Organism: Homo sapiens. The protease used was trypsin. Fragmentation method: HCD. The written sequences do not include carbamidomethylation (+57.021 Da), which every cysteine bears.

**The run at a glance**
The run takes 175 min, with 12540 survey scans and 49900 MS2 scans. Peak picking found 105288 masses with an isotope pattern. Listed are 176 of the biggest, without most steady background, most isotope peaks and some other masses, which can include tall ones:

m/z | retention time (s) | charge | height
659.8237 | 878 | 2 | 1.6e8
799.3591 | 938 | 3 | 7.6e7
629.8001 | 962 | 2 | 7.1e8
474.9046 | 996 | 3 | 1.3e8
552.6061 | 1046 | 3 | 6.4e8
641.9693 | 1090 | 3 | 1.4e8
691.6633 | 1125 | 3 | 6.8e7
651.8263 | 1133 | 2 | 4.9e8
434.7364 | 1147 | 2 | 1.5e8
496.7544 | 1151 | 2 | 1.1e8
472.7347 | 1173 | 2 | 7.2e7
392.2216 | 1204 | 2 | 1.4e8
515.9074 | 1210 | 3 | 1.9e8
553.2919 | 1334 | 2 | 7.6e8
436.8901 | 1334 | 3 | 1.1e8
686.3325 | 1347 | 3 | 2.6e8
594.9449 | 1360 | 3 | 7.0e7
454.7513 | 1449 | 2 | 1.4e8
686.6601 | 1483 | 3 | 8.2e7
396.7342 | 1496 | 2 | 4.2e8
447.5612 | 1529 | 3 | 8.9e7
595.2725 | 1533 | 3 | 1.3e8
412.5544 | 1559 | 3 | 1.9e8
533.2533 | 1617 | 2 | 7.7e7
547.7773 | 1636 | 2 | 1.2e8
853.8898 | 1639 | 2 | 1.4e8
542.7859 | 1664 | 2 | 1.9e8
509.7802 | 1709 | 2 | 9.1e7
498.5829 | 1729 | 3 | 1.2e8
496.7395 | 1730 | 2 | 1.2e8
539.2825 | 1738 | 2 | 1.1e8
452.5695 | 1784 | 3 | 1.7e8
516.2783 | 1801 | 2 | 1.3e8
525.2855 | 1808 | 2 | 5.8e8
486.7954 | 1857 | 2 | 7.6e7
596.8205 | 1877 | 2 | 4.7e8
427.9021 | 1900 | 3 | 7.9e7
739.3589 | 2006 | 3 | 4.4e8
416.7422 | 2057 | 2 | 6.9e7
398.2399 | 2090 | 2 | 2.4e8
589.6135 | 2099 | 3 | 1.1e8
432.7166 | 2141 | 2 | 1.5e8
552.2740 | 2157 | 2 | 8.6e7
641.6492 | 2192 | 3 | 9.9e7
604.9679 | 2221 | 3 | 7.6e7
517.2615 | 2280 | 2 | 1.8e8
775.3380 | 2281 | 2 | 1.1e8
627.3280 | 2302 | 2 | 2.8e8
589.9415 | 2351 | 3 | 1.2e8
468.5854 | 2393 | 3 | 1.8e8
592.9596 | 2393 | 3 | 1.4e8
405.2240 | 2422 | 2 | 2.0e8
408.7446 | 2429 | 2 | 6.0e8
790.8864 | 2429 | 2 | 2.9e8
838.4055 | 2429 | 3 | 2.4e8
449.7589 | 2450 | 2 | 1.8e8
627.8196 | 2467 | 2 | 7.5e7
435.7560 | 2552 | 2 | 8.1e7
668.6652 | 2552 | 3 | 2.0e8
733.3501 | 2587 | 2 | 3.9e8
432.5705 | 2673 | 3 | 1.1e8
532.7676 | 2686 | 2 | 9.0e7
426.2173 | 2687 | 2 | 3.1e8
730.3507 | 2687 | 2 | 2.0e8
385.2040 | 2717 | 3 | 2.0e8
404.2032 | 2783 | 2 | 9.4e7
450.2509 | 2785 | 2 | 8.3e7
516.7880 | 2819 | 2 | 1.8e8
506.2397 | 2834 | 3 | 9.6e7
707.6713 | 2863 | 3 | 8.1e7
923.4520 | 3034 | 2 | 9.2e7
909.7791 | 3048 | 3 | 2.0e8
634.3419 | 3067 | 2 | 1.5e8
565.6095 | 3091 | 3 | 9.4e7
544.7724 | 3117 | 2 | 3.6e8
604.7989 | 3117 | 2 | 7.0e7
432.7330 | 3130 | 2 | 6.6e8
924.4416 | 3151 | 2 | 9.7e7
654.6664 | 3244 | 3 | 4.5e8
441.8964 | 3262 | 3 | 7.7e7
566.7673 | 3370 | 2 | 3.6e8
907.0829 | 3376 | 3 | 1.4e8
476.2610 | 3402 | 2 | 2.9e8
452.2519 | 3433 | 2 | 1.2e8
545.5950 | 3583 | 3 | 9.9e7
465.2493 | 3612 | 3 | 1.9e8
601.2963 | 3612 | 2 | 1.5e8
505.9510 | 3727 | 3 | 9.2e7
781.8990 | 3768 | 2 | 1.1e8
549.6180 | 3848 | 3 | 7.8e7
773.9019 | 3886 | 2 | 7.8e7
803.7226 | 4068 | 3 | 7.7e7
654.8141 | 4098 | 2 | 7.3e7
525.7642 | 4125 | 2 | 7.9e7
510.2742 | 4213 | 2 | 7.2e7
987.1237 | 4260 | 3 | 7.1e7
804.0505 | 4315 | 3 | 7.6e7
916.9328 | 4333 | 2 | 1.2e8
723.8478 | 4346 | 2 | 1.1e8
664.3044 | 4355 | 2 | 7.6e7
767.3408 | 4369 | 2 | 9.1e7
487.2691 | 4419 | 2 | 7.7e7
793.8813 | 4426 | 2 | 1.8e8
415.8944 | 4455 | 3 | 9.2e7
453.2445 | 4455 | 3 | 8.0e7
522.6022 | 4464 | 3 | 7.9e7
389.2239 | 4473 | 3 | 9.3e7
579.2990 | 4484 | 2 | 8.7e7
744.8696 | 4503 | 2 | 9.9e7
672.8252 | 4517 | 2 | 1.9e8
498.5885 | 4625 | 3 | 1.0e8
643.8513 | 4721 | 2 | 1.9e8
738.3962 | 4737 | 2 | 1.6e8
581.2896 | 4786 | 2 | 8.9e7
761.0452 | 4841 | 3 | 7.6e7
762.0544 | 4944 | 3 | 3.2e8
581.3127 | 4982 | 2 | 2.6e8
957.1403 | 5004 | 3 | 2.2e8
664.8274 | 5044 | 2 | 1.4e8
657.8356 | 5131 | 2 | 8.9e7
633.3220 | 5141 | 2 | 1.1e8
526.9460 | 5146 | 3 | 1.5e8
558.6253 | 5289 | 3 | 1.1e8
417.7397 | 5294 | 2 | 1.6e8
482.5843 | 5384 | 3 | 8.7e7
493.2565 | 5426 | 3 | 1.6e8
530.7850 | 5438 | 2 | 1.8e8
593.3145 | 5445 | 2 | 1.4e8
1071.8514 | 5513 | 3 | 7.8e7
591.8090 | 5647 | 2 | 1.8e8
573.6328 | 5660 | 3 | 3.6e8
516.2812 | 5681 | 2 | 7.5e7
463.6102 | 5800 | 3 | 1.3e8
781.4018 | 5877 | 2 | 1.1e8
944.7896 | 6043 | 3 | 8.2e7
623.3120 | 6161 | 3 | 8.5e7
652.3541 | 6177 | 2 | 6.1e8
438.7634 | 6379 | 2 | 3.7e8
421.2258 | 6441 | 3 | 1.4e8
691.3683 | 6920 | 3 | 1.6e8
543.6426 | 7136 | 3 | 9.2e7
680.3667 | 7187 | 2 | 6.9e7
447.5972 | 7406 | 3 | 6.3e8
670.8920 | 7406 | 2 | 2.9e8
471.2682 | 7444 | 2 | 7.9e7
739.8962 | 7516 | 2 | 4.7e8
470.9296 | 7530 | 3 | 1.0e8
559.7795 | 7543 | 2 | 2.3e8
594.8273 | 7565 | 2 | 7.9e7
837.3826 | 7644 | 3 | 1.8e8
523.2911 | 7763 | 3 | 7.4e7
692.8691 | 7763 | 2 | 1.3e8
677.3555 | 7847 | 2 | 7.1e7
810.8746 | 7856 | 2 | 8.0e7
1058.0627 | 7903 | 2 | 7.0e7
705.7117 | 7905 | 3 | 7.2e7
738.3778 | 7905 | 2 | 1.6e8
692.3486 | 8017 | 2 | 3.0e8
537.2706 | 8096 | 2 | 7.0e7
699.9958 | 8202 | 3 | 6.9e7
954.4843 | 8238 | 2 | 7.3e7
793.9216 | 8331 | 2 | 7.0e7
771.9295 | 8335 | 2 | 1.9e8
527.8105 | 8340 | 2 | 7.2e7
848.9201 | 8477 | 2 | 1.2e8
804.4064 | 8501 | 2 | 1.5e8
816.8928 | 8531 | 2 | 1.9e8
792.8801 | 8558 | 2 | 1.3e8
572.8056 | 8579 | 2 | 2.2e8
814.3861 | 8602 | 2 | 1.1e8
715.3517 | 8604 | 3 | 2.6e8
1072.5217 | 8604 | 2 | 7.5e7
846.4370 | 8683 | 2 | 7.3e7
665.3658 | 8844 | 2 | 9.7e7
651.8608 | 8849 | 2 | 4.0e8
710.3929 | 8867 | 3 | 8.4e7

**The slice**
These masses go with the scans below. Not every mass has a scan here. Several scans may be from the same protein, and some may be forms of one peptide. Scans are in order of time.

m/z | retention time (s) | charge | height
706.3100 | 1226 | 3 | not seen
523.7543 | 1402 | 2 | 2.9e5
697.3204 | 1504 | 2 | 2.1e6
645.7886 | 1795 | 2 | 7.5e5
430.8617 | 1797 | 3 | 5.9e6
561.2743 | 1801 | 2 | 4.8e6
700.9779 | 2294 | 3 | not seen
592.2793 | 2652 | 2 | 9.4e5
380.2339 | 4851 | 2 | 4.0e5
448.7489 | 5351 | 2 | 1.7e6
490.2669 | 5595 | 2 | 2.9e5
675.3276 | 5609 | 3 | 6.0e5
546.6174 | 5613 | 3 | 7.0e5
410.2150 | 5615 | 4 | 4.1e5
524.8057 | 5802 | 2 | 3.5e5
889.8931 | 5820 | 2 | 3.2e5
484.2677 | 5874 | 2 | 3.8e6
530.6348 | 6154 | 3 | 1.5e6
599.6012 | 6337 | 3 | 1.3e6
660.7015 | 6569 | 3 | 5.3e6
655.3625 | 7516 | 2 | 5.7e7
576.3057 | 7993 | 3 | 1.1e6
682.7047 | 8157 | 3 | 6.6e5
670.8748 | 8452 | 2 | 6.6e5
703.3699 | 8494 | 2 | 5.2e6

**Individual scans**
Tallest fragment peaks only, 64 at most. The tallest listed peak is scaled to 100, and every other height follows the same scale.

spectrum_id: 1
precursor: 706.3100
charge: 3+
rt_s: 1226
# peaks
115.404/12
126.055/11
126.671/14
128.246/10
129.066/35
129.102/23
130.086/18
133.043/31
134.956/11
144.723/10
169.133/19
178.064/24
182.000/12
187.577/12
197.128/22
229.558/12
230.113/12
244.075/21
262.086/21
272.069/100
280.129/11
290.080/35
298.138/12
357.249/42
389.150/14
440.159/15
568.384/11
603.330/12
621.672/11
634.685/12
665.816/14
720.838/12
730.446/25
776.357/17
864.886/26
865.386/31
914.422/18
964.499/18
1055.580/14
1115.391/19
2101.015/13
Assignment: ECVCQTCSQSM[Oxidation]ASSKPIK, 90%
Interpreted peaks:
129.102  y1-H2O
130.086  y1-NH3
133.043  C(cam) immonium
230.113  internal QT
262.086  a2
272.069  b2-H2O
290.080  b2
357.249  y3
389.150  b3
720.838  y13++
730.446  y7
776.357  y14-NH3++
864.886  y15++
865.386  y15++ isotope
914.422  y16++
964.499  y9

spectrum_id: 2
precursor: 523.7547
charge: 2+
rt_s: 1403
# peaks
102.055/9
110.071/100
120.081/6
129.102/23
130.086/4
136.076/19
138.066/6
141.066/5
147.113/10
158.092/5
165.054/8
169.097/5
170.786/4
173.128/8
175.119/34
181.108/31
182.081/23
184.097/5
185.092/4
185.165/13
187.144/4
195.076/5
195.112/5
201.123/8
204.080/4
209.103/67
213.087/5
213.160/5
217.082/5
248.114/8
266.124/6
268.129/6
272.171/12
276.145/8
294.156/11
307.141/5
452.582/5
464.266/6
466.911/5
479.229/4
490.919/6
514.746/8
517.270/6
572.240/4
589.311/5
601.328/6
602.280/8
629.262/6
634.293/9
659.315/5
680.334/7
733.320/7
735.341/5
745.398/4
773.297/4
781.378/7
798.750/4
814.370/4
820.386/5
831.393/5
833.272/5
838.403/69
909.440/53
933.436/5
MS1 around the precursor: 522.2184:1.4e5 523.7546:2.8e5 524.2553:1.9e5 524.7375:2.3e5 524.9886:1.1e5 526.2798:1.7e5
Assignment: HAGTYGLGDR, 99%
Interpreted peaks:
110.071  H immonium
136.076  Y immonium
158.092  y1-NH3
175.119  y1
181.108  a2
209.103  b2
248.114  b3-H2O
266.124  b3
514.746  precursor-H2O++
517.270  y5
680.334  y6
781.378  y7
820.386  y8-H2O
838.403  y8
909.440  y9

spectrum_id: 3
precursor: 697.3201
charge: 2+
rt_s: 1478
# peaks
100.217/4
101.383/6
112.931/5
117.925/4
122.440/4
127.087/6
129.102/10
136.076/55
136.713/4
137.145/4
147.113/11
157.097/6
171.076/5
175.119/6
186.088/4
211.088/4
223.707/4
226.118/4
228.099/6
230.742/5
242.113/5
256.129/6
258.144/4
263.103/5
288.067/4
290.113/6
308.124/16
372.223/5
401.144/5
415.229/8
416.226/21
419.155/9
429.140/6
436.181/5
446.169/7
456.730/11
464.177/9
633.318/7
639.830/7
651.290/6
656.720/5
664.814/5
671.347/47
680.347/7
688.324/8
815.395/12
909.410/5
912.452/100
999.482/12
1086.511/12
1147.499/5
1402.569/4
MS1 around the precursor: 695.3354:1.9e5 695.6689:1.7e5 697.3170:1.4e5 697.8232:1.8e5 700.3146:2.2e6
Assignment: SGYSSPGSPGTPGSR, 99%
Interpreted peaks:
136.076  Y immonium
175.119  y1
242.113  internal SPG
256.129  internal PGT
290.113  b3-H2O
308.124  b3
416.226  y4
456.730  y10++
464.177  b5-H2O
671.347  y7
688.324  precursor-H2O++
815.395  y9
912.452  y10
999.482  y11
1086.511  y12

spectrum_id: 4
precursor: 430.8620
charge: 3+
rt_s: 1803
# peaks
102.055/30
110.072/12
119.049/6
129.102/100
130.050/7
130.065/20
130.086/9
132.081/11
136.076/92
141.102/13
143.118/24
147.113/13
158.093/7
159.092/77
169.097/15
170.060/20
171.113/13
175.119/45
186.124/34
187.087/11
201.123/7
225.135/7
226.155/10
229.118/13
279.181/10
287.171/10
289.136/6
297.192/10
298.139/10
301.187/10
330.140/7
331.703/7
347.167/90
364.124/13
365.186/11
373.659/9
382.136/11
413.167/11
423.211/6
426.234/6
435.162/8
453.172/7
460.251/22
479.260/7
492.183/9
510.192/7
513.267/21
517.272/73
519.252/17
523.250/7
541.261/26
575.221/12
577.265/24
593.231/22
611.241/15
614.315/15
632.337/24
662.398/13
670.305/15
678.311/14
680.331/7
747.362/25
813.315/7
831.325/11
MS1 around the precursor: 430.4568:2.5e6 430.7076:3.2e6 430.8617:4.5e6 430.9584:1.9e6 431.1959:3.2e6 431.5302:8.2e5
Compared with scan 2, this peptide measures about 244.07 Da heavier. Recurring here: scan 2's y1, y5 and y6. Moved by the same mass: that scan's b2 to 453.172 (b4 here), b3 to 510.192 (b5 here).
Assignment: EDHAGTYGLGDR, 99%
Interpreted peaks:
102.055  a1
110.072  H immonium
136.076  Y immonium
143.118  internal GL-CO
158.093  y1-NH3
171.113  internal GL
175.119  y1
330.140  y3-NH3
347.167  y3
364.124  b3-H2O
382.136  b3
435.162  b4-H2O
453.172  b4
460.251  y4
492.183  b5-H2O
510.192  b5
517.272  y5
593.231  b6-H2O
611.241  b6
680.331  y6
813.315  b8-H2O
831.325  b8

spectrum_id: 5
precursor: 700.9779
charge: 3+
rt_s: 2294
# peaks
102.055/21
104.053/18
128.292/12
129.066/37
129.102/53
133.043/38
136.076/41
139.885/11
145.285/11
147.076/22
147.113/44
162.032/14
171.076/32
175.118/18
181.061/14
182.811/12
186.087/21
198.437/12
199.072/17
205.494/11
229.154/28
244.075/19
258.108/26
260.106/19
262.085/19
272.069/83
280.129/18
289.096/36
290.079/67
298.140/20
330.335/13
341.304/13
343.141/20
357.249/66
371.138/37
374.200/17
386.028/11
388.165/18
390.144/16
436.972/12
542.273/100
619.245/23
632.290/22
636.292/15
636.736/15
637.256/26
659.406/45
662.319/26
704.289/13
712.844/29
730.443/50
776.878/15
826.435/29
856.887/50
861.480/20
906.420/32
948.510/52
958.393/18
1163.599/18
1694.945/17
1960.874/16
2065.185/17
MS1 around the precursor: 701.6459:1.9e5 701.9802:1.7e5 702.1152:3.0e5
Against scan 1, the neutral mass is about 16.00 Da lighter. Shared peaks include scan 1's b2, y3 and y7. Shifted by that mass, divided by the ion's charge: scan 1's y9 to 948.510, y13++ to 712.844, y15++ to 856.887, y16++ to 906.420.
Assignment: ECVCQTCSQSMASSKPIK, 99%
Interpreted peaks:
102.055  a1
104.053  M immonium
129.102  y1-H2O
133.043  C(cam) immonium
147.113  y1
260.106  internal CV
262.085  a2
272.069  b2-H2O
289.096  internal CQ
290.079  b2
357.249  y3
371.138  b3-H2O
374.200  internal ASSK
388.165  internal VCQ
390.144  internal CQT
659.406  y6
662.319  y12++
712.844  y13++
730.443  y7
776.878  y14++
856.887  y15++
861.480  y8
906.420  y16++
948.510  y9
1163.599  y11

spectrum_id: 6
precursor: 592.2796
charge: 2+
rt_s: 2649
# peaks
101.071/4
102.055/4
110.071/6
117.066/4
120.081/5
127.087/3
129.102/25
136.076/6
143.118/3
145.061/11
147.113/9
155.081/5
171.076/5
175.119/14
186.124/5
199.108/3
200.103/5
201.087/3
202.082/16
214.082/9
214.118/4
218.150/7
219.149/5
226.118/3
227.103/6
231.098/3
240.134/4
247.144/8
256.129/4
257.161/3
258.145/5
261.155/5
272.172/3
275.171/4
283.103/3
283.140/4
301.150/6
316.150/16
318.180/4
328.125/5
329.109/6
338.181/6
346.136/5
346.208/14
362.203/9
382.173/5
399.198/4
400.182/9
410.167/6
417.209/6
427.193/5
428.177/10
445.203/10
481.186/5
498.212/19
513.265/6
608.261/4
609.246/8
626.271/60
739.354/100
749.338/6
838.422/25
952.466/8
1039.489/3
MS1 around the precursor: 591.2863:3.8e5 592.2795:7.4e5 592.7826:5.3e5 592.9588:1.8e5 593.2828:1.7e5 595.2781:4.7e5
Assignment: GSSNVIQCYR, 99%
Interpreted peaks:
101.071  Q immonium
117.066  a2
136.076  Y immonium
145.061  b2
175.119  y1
186.124  internal NV-CO
202.082  internal SN
214.082  b3-H2O
214.118  internal NV
283.140  internal SNV-H2O
301.150  internal SNV
328.125  b4-H2O
329.109  b4-NH3
338.181  y2
346.136  b4
417.209  a5
427.193  b5-H2O
428.177  b5-NH3
445.203  b5
481.186  y3-NH3
498.212  y3
608.261  y4-H2O
609.246  y4-NH3
626.271  y4
739.354  y5
838.422  y6
952.466  y7
1039.489  y8

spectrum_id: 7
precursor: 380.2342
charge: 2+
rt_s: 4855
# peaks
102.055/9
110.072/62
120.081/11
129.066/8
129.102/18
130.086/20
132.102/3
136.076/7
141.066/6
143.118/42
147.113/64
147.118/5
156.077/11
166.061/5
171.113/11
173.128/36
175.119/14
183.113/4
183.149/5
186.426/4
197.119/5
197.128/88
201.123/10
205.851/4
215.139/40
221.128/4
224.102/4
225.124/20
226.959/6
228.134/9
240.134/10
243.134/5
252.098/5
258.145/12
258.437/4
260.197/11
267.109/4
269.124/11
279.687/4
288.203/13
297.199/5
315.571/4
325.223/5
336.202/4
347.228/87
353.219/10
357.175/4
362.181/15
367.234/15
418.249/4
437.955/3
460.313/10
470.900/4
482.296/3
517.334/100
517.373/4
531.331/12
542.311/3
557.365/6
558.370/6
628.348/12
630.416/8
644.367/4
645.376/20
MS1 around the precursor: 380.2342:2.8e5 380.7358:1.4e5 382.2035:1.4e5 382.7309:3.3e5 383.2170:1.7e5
Assignment: ELGISIK, 90%; alternatively ELGISLK, 5%
Interpreted peaks, assuming the first:
102.055  a1
129.102  y1-H2O
130.086  y1-NH3
147.113  y1
215.139  a2
225.124  b2-H2O
240.134  internal GIS-H2O
243.134  b2
258.145  internal GIS
260.197  y2
347.228  y3
460.313  y4
517.334  y5
630.416  y6

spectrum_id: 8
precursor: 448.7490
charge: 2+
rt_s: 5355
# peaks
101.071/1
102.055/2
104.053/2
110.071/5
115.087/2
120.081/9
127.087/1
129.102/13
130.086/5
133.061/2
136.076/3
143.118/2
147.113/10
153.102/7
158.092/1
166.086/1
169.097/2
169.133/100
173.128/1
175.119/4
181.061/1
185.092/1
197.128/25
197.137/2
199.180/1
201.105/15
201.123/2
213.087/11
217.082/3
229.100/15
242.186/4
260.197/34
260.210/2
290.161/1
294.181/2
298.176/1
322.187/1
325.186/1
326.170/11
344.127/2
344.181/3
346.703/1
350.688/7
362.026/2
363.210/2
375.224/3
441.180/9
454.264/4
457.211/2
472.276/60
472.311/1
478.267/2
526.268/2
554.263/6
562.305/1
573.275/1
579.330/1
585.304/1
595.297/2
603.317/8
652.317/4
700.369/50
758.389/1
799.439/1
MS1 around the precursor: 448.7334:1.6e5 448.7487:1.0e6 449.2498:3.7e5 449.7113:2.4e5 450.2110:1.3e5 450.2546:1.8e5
Assignment: PVPMPDLK, 99%
Interpreted peaks:
104.053  M immonium
129.102  y1-H2O
130.086  y1-NH3
147.113  y1
169.133  a2
185.092  internal PD-CO
197.128  b2
201.105  internal PM-CO
213.087  internal PD
229.100  internal PM
242.186  y2-H2O
260.197  y2
294.181  b3
326.170  internal PDL
344.127  internal MPD
350.688  y6++
375.224  y3
441.180  internal PMPD
454.264  y4-H2O
457.211  internal MPDL
472.276  y4
554.263  internal PMPDL
585.304  y5-H2O
603.317  y5
700.369  y6
799.439  y7

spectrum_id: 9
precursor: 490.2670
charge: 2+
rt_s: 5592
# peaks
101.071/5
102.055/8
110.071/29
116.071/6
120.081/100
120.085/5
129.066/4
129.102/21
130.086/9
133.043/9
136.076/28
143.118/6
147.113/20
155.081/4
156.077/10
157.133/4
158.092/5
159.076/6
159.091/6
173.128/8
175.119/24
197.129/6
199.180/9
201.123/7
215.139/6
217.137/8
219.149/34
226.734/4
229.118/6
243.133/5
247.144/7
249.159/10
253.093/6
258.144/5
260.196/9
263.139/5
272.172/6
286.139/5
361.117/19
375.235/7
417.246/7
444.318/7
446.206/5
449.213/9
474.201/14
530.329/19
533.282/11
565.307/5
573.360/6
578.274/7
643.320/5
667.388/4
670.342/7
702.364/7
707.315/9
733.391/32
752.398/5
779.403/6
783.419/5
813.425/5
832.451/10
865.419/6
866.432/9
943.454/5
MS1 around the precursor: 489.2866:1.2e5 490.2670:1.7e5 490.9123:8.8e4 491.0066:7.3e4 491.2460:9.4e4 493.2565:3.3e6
Assignment: FVCEAILK, 99%
Interpreted peaks:
102.055  E immonium
120.081  F immonium
129.102  y1-H2O
130.086  y1-NH3
133.043  C(cam) immonium
147.113  y1
219.149  a2
247.144  b2
260.196  y2
361.117  internal CEA
444.318  y4
474.201  internal CEAI
573.360  y5
733.391  y6
832.451  y7

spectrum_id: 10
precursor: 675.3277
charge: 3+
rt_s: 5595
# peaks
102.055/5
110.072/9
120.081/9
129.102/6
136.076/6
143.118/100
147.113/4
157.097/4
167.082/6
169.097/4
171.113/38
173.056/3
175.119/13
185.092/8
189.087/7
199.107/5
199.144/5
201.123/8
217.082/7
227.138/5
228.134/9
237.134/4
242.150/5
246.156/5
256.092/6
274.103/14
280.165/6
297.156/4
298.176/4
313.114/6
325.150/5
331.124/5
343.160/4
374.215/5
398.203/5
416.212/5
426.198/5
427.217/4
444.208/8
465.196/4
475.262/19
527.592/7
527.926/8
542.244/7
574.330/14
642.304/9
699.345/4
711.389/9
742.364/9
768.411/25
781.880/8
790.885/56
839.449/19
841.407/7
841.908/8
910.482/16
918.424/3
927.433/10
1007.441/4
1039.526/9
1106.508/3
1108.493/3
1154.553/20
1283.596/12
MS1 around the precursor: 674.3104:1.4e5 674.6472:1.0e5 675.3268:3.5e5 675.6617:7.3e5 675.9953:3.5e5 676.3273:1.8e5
Assignment: GIGDTPSLEDEAAGHVTQAR, 99%
Interpreted peaks:
102.055  E immonium
110.072  H immonium
143.118  a2
157.097  internal PS-CO
167.082  internal PS-H2O
171.113  b2
173.056  internal GD
175.119  y1
185.092  internal PS
189.087  internal DT-CO
199.107  internal TP
201.123  internal SL
217.082  internal DT
228.134  b3
237.134  internal HV
246.156  y2
256.092  internal GDT-H2O
274.103  internal GDT
280.165  internal PSL-H2O
298.176  internal PSL
325.150  b4-H2O
343.160  b4
374.215  y3
416.212  a5
426.198  b5-H2O
427.217  internal PSLE
444.208  b5
475.262  y4
542.244  internal PSLED
574.330  y5
642.304  y12++
711.389  y6
742.364  y14++
768.411  y7
781.880  y15-H2O++
790.885  y15++
839.449  y8
841.407  y16++
841.908  y16++ isotope
910.482  y9
918.424  y18-H2O++
927.433  y18++
1039.526  y10
1154.553  y11
1283.596  y12

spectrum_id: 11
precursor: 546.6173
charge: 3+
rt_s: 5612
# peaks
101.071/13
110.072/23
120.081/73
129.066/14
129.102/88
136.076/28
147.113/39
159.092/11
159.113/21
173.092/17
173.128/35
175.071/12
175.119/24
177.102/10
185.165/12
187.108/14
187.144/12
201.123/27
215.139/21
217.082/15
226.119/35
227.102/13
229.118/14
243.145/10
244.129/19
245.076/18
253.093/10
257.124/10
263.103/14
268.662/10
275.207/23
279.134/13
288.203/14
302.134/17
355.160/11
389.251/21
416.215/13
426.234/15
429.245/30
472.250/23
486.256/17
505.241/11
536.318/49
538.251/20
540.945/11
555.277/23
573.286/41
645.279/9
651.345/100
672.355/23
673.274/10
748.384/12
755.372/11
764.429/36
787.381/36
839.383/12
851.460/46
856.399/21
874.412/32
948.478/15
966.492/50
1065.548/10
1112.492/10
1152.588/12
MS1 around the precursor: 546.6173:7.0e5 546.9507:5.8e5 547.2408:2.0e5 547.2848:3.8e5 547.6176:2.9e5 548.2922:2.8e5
Assignment: KDEISVDSLDFNKK, 99%
Interpreted peaks:
120.081  F immonium
129.102  y1-H2O
147.113  y1
159.113  internal SV-CO
173.128  internal IS-CO
187.108  internal SV
201.123  internal IS
217.082  internal DE-CO
226.119  b2-H2O
227.102  b2-NH3
229.118  internal LD
243.145  internal NK
244.129  b2
245.076  internal DE
263.103  internal DF
268.662  y4++
275.207  y2
302.134  internal SVD
355.160  b3-H2O
389.251  y3
426.234  y7++
486.256  b4
505.241  internal DFNK
536.318  y4
540.945  precursor-NH3+++
555.277  b5-H2O
573.286  b5
651.345  y5
672.355  b6
755.372  y13++
764.429  y6
787.381  b7
851.460  y7
856.399  b8-H2O
874.412  b8
948.478  y8-H2O
966.492  y8
1065.548  y9
1152.588  y10

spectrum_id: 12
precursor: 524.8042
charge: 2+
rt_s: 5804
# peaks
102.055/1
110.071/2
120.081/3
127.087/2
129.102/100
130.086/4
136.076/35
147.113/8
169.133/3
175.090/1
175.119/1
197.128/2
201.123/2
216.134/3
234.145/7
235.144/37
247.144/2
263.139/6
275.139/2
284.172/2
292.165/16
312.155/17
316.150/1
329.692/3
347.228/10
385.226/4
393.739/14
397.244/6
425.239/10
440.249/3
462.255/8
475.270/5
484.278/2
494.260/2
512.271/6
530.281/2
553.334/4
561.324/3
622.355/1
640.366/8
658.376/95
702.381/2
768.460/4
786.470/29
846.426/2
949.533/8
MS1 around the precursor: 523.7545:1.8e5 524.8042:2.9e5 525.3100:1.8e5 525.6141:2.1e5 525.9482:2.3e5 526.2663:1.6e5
Assignment: VYKPVDLSK, 99%
Interpreted peaks:
129.102  y1-H2O
130.086  y1-NH3
136.076  Y immonium
147.113  y1
169.133  internal PV-CO
197.128  internal PV
201.123  internal LS
216.134  y2-H2O
234.145  y2
235.144  a2
263.139  b2
292.165  internal YK
312.155  internal PVD
316.150  internal DLS
329.692  y6++
347.228  y3
385.226  y7-NH3++
393.739  y7++
425.239  internal PVDL
440.249  internal KPVD
462.255  y4
475.270  y8++
512.271  internal PVDLS
561.324  y5
640.366  y6-H2O
658.376  y6
702.381  b6
768.460  y7-H2O
786.470  y7
949.533  y8

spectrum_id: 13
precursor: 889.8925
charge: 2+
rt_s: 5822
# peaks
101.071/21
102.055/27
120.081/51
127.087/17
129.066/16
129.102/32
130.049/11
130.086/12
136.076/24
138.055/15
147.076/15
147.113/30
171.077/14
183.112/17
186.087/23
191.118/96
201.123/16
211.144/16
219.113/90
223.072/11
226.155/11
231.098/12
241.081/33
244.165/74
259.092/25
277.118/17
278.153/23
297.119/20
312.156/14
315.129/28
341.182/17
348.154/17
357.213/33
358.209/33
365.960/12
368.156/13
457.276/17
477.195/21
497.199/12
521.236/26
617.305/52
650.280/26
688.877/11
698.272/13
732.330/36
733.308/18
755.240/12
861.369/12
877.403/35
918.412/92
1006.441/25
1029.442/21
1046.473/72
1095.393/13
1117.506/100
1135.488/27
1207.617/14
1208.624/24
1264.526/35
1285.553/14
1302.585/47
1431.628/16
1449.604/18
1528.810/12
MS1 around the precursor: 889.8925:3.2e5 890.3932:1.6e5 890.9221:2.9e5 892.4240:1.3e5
Assignment: AFEEGQAQWDCVNPK, 99%
Interpreted peaks:
101.071  Q immonium
102.055  E immonium
120.081  F immonium
129.102  y1-H2O
130.086  y1-NH3
147.113  y1
186.087  internal GQ
191.118  a2
219.113  b2
226.155  y2-H2O
231.098  internal EE-CO
241.081  internal EE-H2O
244.165  y2
259.092  internal EE
277.118  internal FE
297.119  internal EGQ-H2O
315.129  internal EGQ
341.182  y3-NH3
348.154  b3
358.209  y3
457.276  y4
477.195  b4
617.305  y5
732.330  y6
733.308  b7
861.369  b8
918.412  y7
1029.442  b9-H2O
1046.473  y8
1117.506  y9
1285.553  y11-NH3
1302.585  y11
1431.628  y12

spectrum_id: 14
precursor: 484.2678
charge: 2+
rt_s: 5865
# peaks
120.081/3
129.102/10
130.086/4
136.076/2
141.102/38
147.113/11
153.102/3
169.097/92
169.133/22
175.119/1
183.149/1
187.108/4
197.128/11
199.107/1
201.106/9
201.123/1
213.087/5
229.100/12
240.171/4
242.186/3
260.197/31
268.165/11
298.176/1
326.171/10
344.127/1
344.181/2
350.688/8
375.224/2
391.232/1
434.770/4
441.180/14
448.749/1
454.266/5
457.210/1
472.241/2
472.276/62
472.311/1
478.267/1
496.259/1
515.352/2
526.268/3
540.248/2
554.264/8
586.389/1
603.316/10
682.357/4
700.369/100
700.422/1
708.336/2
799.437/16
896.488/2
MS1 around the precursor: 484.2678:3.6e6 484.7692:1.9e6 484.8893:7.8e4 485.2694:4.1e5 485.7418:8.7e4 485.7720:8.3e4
Relative to scan 8, this peptide measures about 71.04 Da heavier. Shared peaks include that scan's y1, y2, y3, y4, y5, y6, y6++ and y7. Moved by the same mass: that scan's b2 to 268.165 (b3 here).
Assignment: APVPMPDLK, 99%
Interpreted peaks:
129.102  y1-H2O
130.086  y1-NH3
141.102  a2
147.113  y1
169.097  b2
169.133  internal PV-CO
197.128  internal PV
201.106  internal PM-CO
213.087  internal PD
229.100  internal PM
240.171  a3
242.186  y2-H2O
260.197  y2
268.165  b3
326.171  internal PDL
344.127  internal MPD
350.688  y6++
375.224  y3
441.180  internal PMPD
448.749  y8++
454.266  y4-H2O
457.210  internal MPDL
472.276  y4
496.259  b5
554.264  internal PMPDL
603.316  y5
682.357  y6-H2O
700.369  y6
708.336  b7
799.437  y7
896.488  y8

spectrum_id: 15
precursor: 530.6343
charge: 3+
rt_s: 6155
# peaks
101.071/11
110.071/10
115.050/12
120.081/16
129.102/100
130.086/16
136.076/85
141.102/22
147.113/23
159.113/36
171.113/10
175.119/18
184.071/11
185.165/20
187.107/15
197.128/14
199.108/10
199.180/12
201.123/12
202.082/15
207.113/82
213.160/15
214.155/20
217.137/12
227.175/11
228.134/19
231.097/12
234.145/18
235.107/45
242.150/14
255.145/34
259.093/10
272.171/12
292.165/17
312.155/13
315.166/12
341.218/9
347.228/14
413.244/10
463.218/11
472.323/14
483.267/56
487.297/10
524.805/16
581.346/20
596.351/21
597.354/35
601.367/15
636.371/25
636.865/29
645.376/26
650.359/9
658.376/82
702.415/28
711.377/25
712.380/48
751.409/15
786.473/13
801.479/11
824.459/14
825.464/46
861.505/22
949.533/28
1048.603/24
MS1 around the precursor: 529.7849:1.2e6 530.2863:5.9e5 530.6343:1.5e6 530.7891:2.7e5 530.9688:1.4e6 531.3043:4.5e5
Compared with scan 12, the neutral mass is about 541.29 Da heavier. Shared peaks include scan 12's y1, y2, y3, y6, y7 and y8.
Assignment: GGSVQIVYKPVDLSK, 99%
Interpreted peaks:
101.071  Q immonium
115.050  b2
129.102  y1-H2O
130.086  y1-NH3
136.076  Y immonium
147.113  y1
184.071  b3-H2O
202.082  b3
234.145  y2
312.155  internal PVD
315.166  internal SVQ
341.218  internal VQI
347.228  y3
524.805  y9++
581.346  y10++
636.371  y11-H2O++
636.865  y11-NH3++
645.376  y11++
658.376  y6
786.473  y7
949.533  y8
1048.603  y9

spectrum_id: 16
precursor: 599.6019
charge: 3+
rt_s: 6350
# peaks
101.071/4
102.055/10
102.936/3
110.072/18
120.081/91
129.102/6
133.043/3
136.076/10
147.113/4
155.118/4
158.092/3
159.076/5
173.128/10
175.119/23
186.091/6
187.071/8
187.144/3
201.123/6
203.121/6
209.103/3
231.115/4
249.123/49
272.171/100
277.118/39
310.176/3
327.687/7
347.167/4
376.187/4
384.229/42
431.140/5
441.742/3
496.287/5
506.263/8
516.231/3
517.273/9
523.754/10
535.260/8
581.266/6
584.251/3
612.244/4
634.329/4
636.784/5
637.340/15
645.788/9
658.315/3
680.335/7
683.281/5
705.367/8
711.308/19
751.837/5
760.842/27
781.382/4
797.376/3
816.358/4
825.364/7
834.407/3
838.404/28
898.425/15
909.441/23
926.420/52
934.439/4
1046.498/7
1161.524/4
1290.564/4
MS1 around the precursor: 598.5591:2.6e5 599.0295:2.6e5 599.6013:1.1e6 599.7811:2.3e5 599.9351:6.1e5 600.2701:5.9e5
Against scan 4, this peptide measures about 506.22 Da heavier. Shared peaks include that scan's y1, y3, y5 and y6.
Assignment: FEVMEDHAGTYGLGDR, 99%
Interpreted peaks:
102.055  E immonium
110.072  H immonium
120.081  F immonium
136.076  Y immonium
158.092  y1-NH3
159.076  internal GT
175.119  y1
203.121  internal VM-CO
209.103  internal HA
231.115  internal VM
249.123  a2
277.118  b2
347.167  y3
376.187  b3
517.273  y5
523.754  y10++
581.266  y11++
636.784  y12-H2O++
645.788  y12++
680.335  y6
711.308  y13++
751.837  y14-H2O++
760.842  y14++
781.382  y7
816.358  y15-H2O++
825.364  y15++
838.404  y8
909.441  y9
1046.498  y10
1161.524  y11
1290.564  y12

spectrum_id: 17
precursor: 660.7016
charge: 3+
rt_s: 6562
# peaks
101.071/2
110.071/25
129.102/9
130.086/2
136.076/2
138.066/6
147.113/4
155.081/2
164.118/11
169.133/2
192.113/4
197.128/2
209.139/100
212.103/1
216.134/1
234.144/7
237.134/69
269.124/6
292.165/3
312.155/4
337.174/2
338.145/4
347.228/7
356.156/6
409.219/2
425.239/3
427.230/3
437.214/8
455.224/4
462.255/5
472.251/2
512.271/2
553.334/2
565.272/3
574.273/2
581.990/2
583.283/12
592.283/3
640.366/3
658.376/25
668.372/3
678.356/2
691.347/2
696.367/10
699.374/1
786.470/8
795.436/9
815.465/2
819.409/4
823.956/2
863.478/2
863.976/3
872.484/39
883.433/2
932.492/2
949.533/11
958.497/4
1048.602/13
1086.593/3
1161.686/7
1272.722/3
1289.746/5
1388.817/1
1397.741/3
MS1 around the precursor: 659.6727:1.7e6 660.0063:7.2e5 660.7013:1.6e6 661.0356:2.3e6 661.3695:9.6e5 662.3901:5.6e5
Against scan 15, this peptide measures about 390.20 Da heavier. The peaks in common include scan 15's y1, y2, y3, y6, y7, y8 and y9. Moved by the same mass: that scan's b3 to 592.283 (b7 here).
Assignment: HVPGGGSVQIVYKPVDLSK, 99%
Interpreted peaks:
101.071  Q immonium
110.071  H immonium
129.102  y1-H2O
130.086  y1-NH3
136.076  Y immonium
147.113  y1
155.081  internal PG
169.133  internal VP-CO
197.128  internal VP
209.139  a2
212.103  internal PGG
216.134  y2-H2O
234.144  y2
237.134  b2
269.124  internal PGGG
292.165  internal YK
312.155  internal PVD
337.174  b8-H2O++
347.228  y3
356.156  internal PGGGS
425.239  internal PVDL
455.224  internal PGGGSV
462.255  y4
512.271  internal PVDLS
574.273  b7-H2O
581.990  y17+++
592.283  b7
640.366  y6-H2O
658.376  y6
691.347  b8
786.470  y7
819.409  b9
823.956  y16++
863.478  y17-H2O++
863.976  y17-NH3++
872.484  y17++
932.492  b10
949.533  y8
1048.602  y9
1161.686  y10
1272.722  y11-NH3
1289.746  y11
1388.817  y12

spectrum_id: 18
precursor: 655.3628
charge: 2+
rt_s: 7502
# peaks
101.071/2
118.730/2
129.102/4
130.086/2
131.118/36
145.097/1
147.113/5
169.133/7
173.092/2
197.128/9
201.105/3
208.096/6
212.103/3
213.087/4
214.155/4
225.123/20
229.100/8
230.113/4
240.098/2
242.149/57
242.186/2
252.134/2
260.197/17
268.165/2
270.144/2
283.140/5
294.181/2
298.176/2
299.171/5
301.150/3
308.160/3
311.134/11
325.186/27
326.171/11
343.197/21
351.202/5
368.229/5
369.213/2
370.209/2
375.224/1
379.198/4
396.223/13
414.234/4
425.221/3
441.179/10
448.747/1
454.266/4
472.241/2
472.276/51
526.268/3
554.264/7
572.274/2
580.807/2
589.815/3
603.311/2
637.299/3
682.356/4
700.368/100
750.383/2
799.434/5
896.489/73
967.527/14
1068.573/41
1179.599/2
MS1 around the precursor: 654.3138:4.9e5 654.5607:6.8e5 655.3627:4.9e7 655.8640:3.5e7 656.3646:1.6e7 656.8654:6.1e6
Compared with scan 14, the neutral mass is about 342.19 Da heavier. The peaks in common include scan 14's y2, y3, y4, y5, y6, y7, y8 and y8++.
Assignment: LQTAPVPMPDLK, 99%
Interpreted peaks:
101.071  Q immonium
129.102  y1-H2O
130.086  y1-NH3
145.097  internal TA-CO
147.113  y1
169.133  internal PV-CO
173.092  internal TA
197.128  internal PV
201.105  internal PM-CO
212.103  internal QT-H2O
213.087  internal PD
214.155  a2
225.123  b2-NH3
229.100  internal PM
230.113  internal QT
242.149  b2
242.186  y2-H2O
252.134  internal TAP-H2O
260.197  y2
268.165  internal APV
270.144  internal TAP
283.140  internal QTA-H2O
294.181  internal PVP
301.150  internal QTA
325.186  b3-H2O
326.171  b3-NH3
343.197  b3
369.213  internal TAPV
375.224  y3
396.223  b4-H2O
414.234  b4
425.221  internal PVPM
441.179  internal PMPD
448.747  y8++
454.266  y4-H2O
472.276  y4
554.264  internal PMPDL
589.815  y11-H2O++
603.311  y5
637.299  internal PVPMPD
682.356  y6-H2O
700.368  y6
799.434  y7
896.489  y8
967.527  y9
1068.573  y10
1179.599  y11-NH3

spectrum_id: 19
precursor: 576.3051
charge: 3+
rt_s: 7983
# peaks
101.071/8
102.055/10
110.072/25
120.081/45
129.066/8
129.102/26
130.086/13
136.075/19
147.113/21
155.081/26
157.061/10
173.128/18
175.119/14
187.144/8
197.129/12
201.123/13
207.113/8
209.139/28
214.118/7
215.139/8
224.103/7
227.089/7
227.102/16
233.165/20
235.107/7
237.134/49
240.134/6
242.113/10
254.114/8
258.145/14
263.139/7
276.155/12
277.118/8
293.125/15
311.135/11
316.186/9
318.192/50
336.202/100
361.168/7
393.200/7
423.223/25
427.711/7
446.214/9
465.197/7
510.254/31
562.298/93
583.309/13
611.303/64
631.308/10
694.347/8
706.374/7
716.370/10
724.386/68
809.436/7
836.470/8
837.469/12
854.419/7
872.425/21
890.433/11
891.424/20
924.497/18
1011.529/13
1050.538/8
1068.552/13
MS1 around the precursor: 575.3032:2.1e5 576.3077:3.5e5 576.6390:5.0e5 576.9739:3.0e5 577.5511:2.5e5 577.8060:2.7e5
Assignment: HVVPEPGSSLLTSFEK, 99%
Interpreted peaks:
102.055  E immonium
110.072  H immonium
120.081  F immonium
129.102  y1-H2O
130.086  y1-NH3
147.113  y1
155.081  internal PG
173.128  internal SL-CO
187.144  internal LT-CO
197.129  internal VP
201.123  internal SL
207.113  internal SF-CO
209.139  a2
215.139  internal LT
224.103  internal PGS-H2O
227.102  internal PE
235.107  internal SF
237.134  b2
242.113  internal PGS
258.145  y2-H2O
276.155  y2
277.118  internal FE
318.192  b3-H2O
336.202  b3
393.200  b8-H2O++
423.223  y3
465.197  internal TSFE
510.254  y4
562.298  b5
583.309  y11++
611.303  y5
706.374  y6-H2O
716.370  b7
724.386  y6
837.469  y7
872.425  b9-H2O
890.433  b9
924.497  y8
1011.529  y9
1050.538  y10-H2O
1068.552  y10

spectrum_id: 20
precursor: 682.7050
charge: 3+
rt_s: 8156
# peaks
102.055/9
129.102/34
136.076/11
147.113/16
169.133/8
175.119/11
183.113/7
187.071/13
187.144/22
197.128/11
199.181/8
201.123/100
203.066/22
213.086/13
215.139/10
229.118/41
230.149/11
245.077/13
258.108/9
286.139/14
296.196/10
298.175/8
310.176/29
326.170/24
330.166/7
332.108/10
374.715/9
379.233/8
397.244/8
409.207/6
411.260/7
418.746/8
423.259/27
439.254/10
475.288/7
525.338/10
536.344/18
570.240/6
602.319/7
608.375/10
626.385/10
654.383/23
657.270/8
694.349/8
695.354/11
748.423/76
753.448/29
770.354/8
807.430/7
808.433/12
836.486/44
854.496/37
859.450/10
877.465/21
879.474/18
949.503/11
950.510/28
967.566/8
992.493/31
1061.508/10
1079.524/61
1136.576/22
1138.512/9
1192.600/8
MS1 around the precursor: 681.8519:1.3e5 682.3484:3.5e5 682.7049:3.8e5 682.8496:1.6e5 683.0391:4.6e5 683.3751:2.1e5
Assignment: DLTKPVVTISDEPDILYK, 99%
Interpreted peaks:
102.055  E immonium
129.102  y1-H2O
136.076  Y immonium
147.113  y1
169.133  internal PV-CO
187.144  internal LT-CO
197.128  internal PV
201.123  a2
203.066  internal SD
213.086  internal PD
215.139  internal LT
229.118  b2
230.149  internal TK
245.077  internal DE
296.196  internal PVV
310.176  y2
326.170  internal PDI
330.166  b3
332.108  internal SDE
374.715  y6++
397.244  internal PVVT
418.746  b8-H2O++
423.259  y3
439.254  internal PDIL
475.288  b9-H2O++
536.344  y4
602.319  internal PDILY
626.385  a6
654.383  b6
748.423  y6
753.448  b7
836.486  b8-H2O
854.496  b8
859.450  y7-H2O
877.465  y7
992.493  y8
1061.508  y9-H2O
1079.524  y9
1192.600  y10
Likely interfering peptide: DLGEAALNEYLR/2 at m/z 682.35, with y1 175.119, b3 286.139, y5 694.349, y6 807.430, y8 949.503

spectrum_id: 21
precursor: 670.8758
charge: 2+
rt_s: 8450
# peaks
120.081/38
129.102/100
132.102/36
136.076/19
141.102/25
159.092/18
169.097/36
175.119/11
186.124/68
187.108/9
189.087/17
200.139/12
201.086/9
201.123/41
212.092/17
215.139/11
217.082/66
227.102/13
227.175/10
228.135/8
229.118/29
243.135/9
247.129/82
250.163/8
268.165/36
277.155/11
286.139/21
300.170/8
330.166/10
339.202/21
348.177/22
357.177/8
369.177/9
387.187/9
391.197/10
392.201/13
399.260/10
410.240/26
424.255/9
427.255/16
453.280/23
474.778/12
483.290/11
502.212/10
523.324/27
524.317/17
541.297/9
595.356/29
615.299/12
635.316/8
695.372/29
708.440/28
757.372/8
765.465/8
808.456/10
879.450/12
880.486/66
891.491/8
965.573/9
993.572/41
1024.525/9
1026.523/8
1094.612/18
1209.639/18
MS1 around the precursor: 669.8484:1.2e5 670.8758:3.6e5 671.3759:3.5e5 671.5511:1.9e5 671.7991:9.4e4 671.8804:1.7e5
Assignment: GKPAVAALGDLTDL, 99%
Interpreted peaks:
132.102  y1
169.097  b2-NH3
186.124  b2
229.118  y2-H2O
247.129  y2
268.165  internal PAV
286.139  internal LGD
330.166  y3-H2O
339.202  internal PAVA
348.177  y3
357.177  internal ALGD
387.187  internal GDLT
410.240  internal PAVAA
453.280  b5
523.324  internal PAVAAL
524.317  b6
595.356  b7
615.299  y6-H2O
708.440  b8
765.465  b9
880.486  b10
965.573  a11
993.572  b11
1094.612  b12
1209.639  b13

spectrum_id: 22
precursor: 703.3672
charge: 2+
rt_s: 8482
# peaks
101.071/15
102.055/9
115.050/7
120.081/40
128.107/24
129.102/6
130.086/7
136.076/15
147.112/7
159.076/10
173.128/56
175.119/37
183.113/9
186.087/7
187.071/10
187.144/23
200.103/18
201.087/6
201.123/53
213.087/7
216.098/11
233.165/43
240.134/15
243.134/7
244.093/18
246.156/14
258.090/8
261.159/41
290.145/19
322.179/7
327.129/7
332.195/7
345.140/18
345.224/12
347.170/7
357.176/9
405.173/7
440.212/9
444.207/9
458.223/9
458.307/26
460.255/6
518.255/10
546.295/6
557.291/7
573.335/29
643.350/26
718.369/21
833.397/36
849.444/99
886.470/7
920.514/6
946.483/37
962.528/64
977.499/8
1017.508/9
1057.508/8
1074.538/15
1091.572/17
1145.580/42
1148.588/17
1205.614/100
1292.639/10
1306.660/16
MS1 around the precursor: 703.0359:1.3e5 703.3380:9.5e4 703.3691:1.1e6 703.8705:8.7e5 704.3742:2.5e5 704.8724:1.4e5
Assignment: IFAQLDSIIDDR, 99%
Interpreted peaks:
101.071  Q immonium
120.081  F immonium
175.119  y1
233.165  a2
261.159  b2
290.145  y2
332.195  b3
347.170  internal FAQ
357.176  internal QLD
405.173  y3
444.207  internal QLDS
460.255  b4
518.255  y4
573.335  b5
718.369  y6
833.397  y7
946.483  y8
1057.508  y9-NH3
1074.538  y9
1145.580  y10
1292.639  y11

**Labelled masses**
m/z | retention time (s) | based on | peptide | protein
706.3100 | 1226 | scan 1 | ECVCQTCSQSM[Oxidation]ASSKPIK | ABLIM3
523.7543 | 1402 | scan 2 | HAGTYGLGDR | MAPT
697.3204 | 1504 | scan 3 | SGYSSPGSPGTPGSR | MAPT
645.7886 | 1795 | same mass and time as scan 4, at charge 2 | EDHAGTYGLGDR | MAPT
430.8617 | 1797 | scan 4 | EDHAGTYGLGDR | MAPT
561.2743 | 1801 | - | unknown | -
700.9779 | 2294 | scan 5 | ECVCQTCSQSMASSKPIK | ABLIM3
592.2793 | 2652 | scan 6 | GSSNVIQCYR | ABLIM3
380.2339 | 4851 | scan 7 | ELGISIK | MRPS10 (or a close relative)
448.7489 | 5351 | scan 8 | PVPMPDLK | MAPT
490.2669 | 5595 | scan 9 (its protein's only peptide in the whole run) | FVCEAILK | PTPN4 (rests on one peptide)
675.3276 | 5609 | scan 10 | GIGDTPSLEDEAAGHVTQAR | a variant or close relative of MAPT
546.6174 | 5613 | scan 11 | KDEISVDSLDFNKK | PPP2R2A (or a close relative)
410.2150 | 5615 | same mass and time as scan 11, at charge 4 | KDEISVDSLDFNKK | PPP2R2A (or a close relative)
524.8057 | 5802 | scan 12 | VYKPVDLSK | MAPT
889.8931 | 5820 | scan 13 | AFEEGQAQWDCVNPK | CPNE7
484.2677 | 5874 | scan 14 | APVPMPDLK | MAPT
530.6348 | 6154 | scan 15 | GGSVQIVYKPVDLSK | MAPT
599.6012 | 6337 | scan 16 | FEVMEDHAGTYGLGDR | MAPT
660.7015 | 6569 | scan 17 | HVPGGGSVQIVYKPVDLSK | MAPT
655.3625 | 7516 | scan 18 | LQTAPVPMPDLK | MAPT
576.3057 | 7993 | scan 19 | HVVPEPGSSLLTSFEK | CRMP1
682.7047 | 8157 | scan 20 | DLTKPVVTISDEPDILYK | MRPS10
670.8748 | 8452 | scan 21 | GKPAVAALGDLTDL | PMPCA
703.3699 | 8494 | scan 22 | IFAQLDSIIDDR | CRYL1

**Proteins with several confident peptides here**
- Scans 1, 5 and 6: 2 peptides of Actin-binding LIM protein 3 (ABLIM3, O94929). These scans cover residues 16-25 and 127-144 of its 683 residues.
- Scans 2, 3, 4, 8, 10, 12, 14, 15, 16, 17 and 18: 11 peptides of Microtubule-associated protein tau (MAPT, P10636) or of its close relatives.
- Scans 7 and 20: 2 peptides of Small ribosomal subunit protein uS10m (MRPS10, P82664). These scans cover residues 57-74 and 101-107 of its 201 residues. 1 of the peptides could also come from a close relative.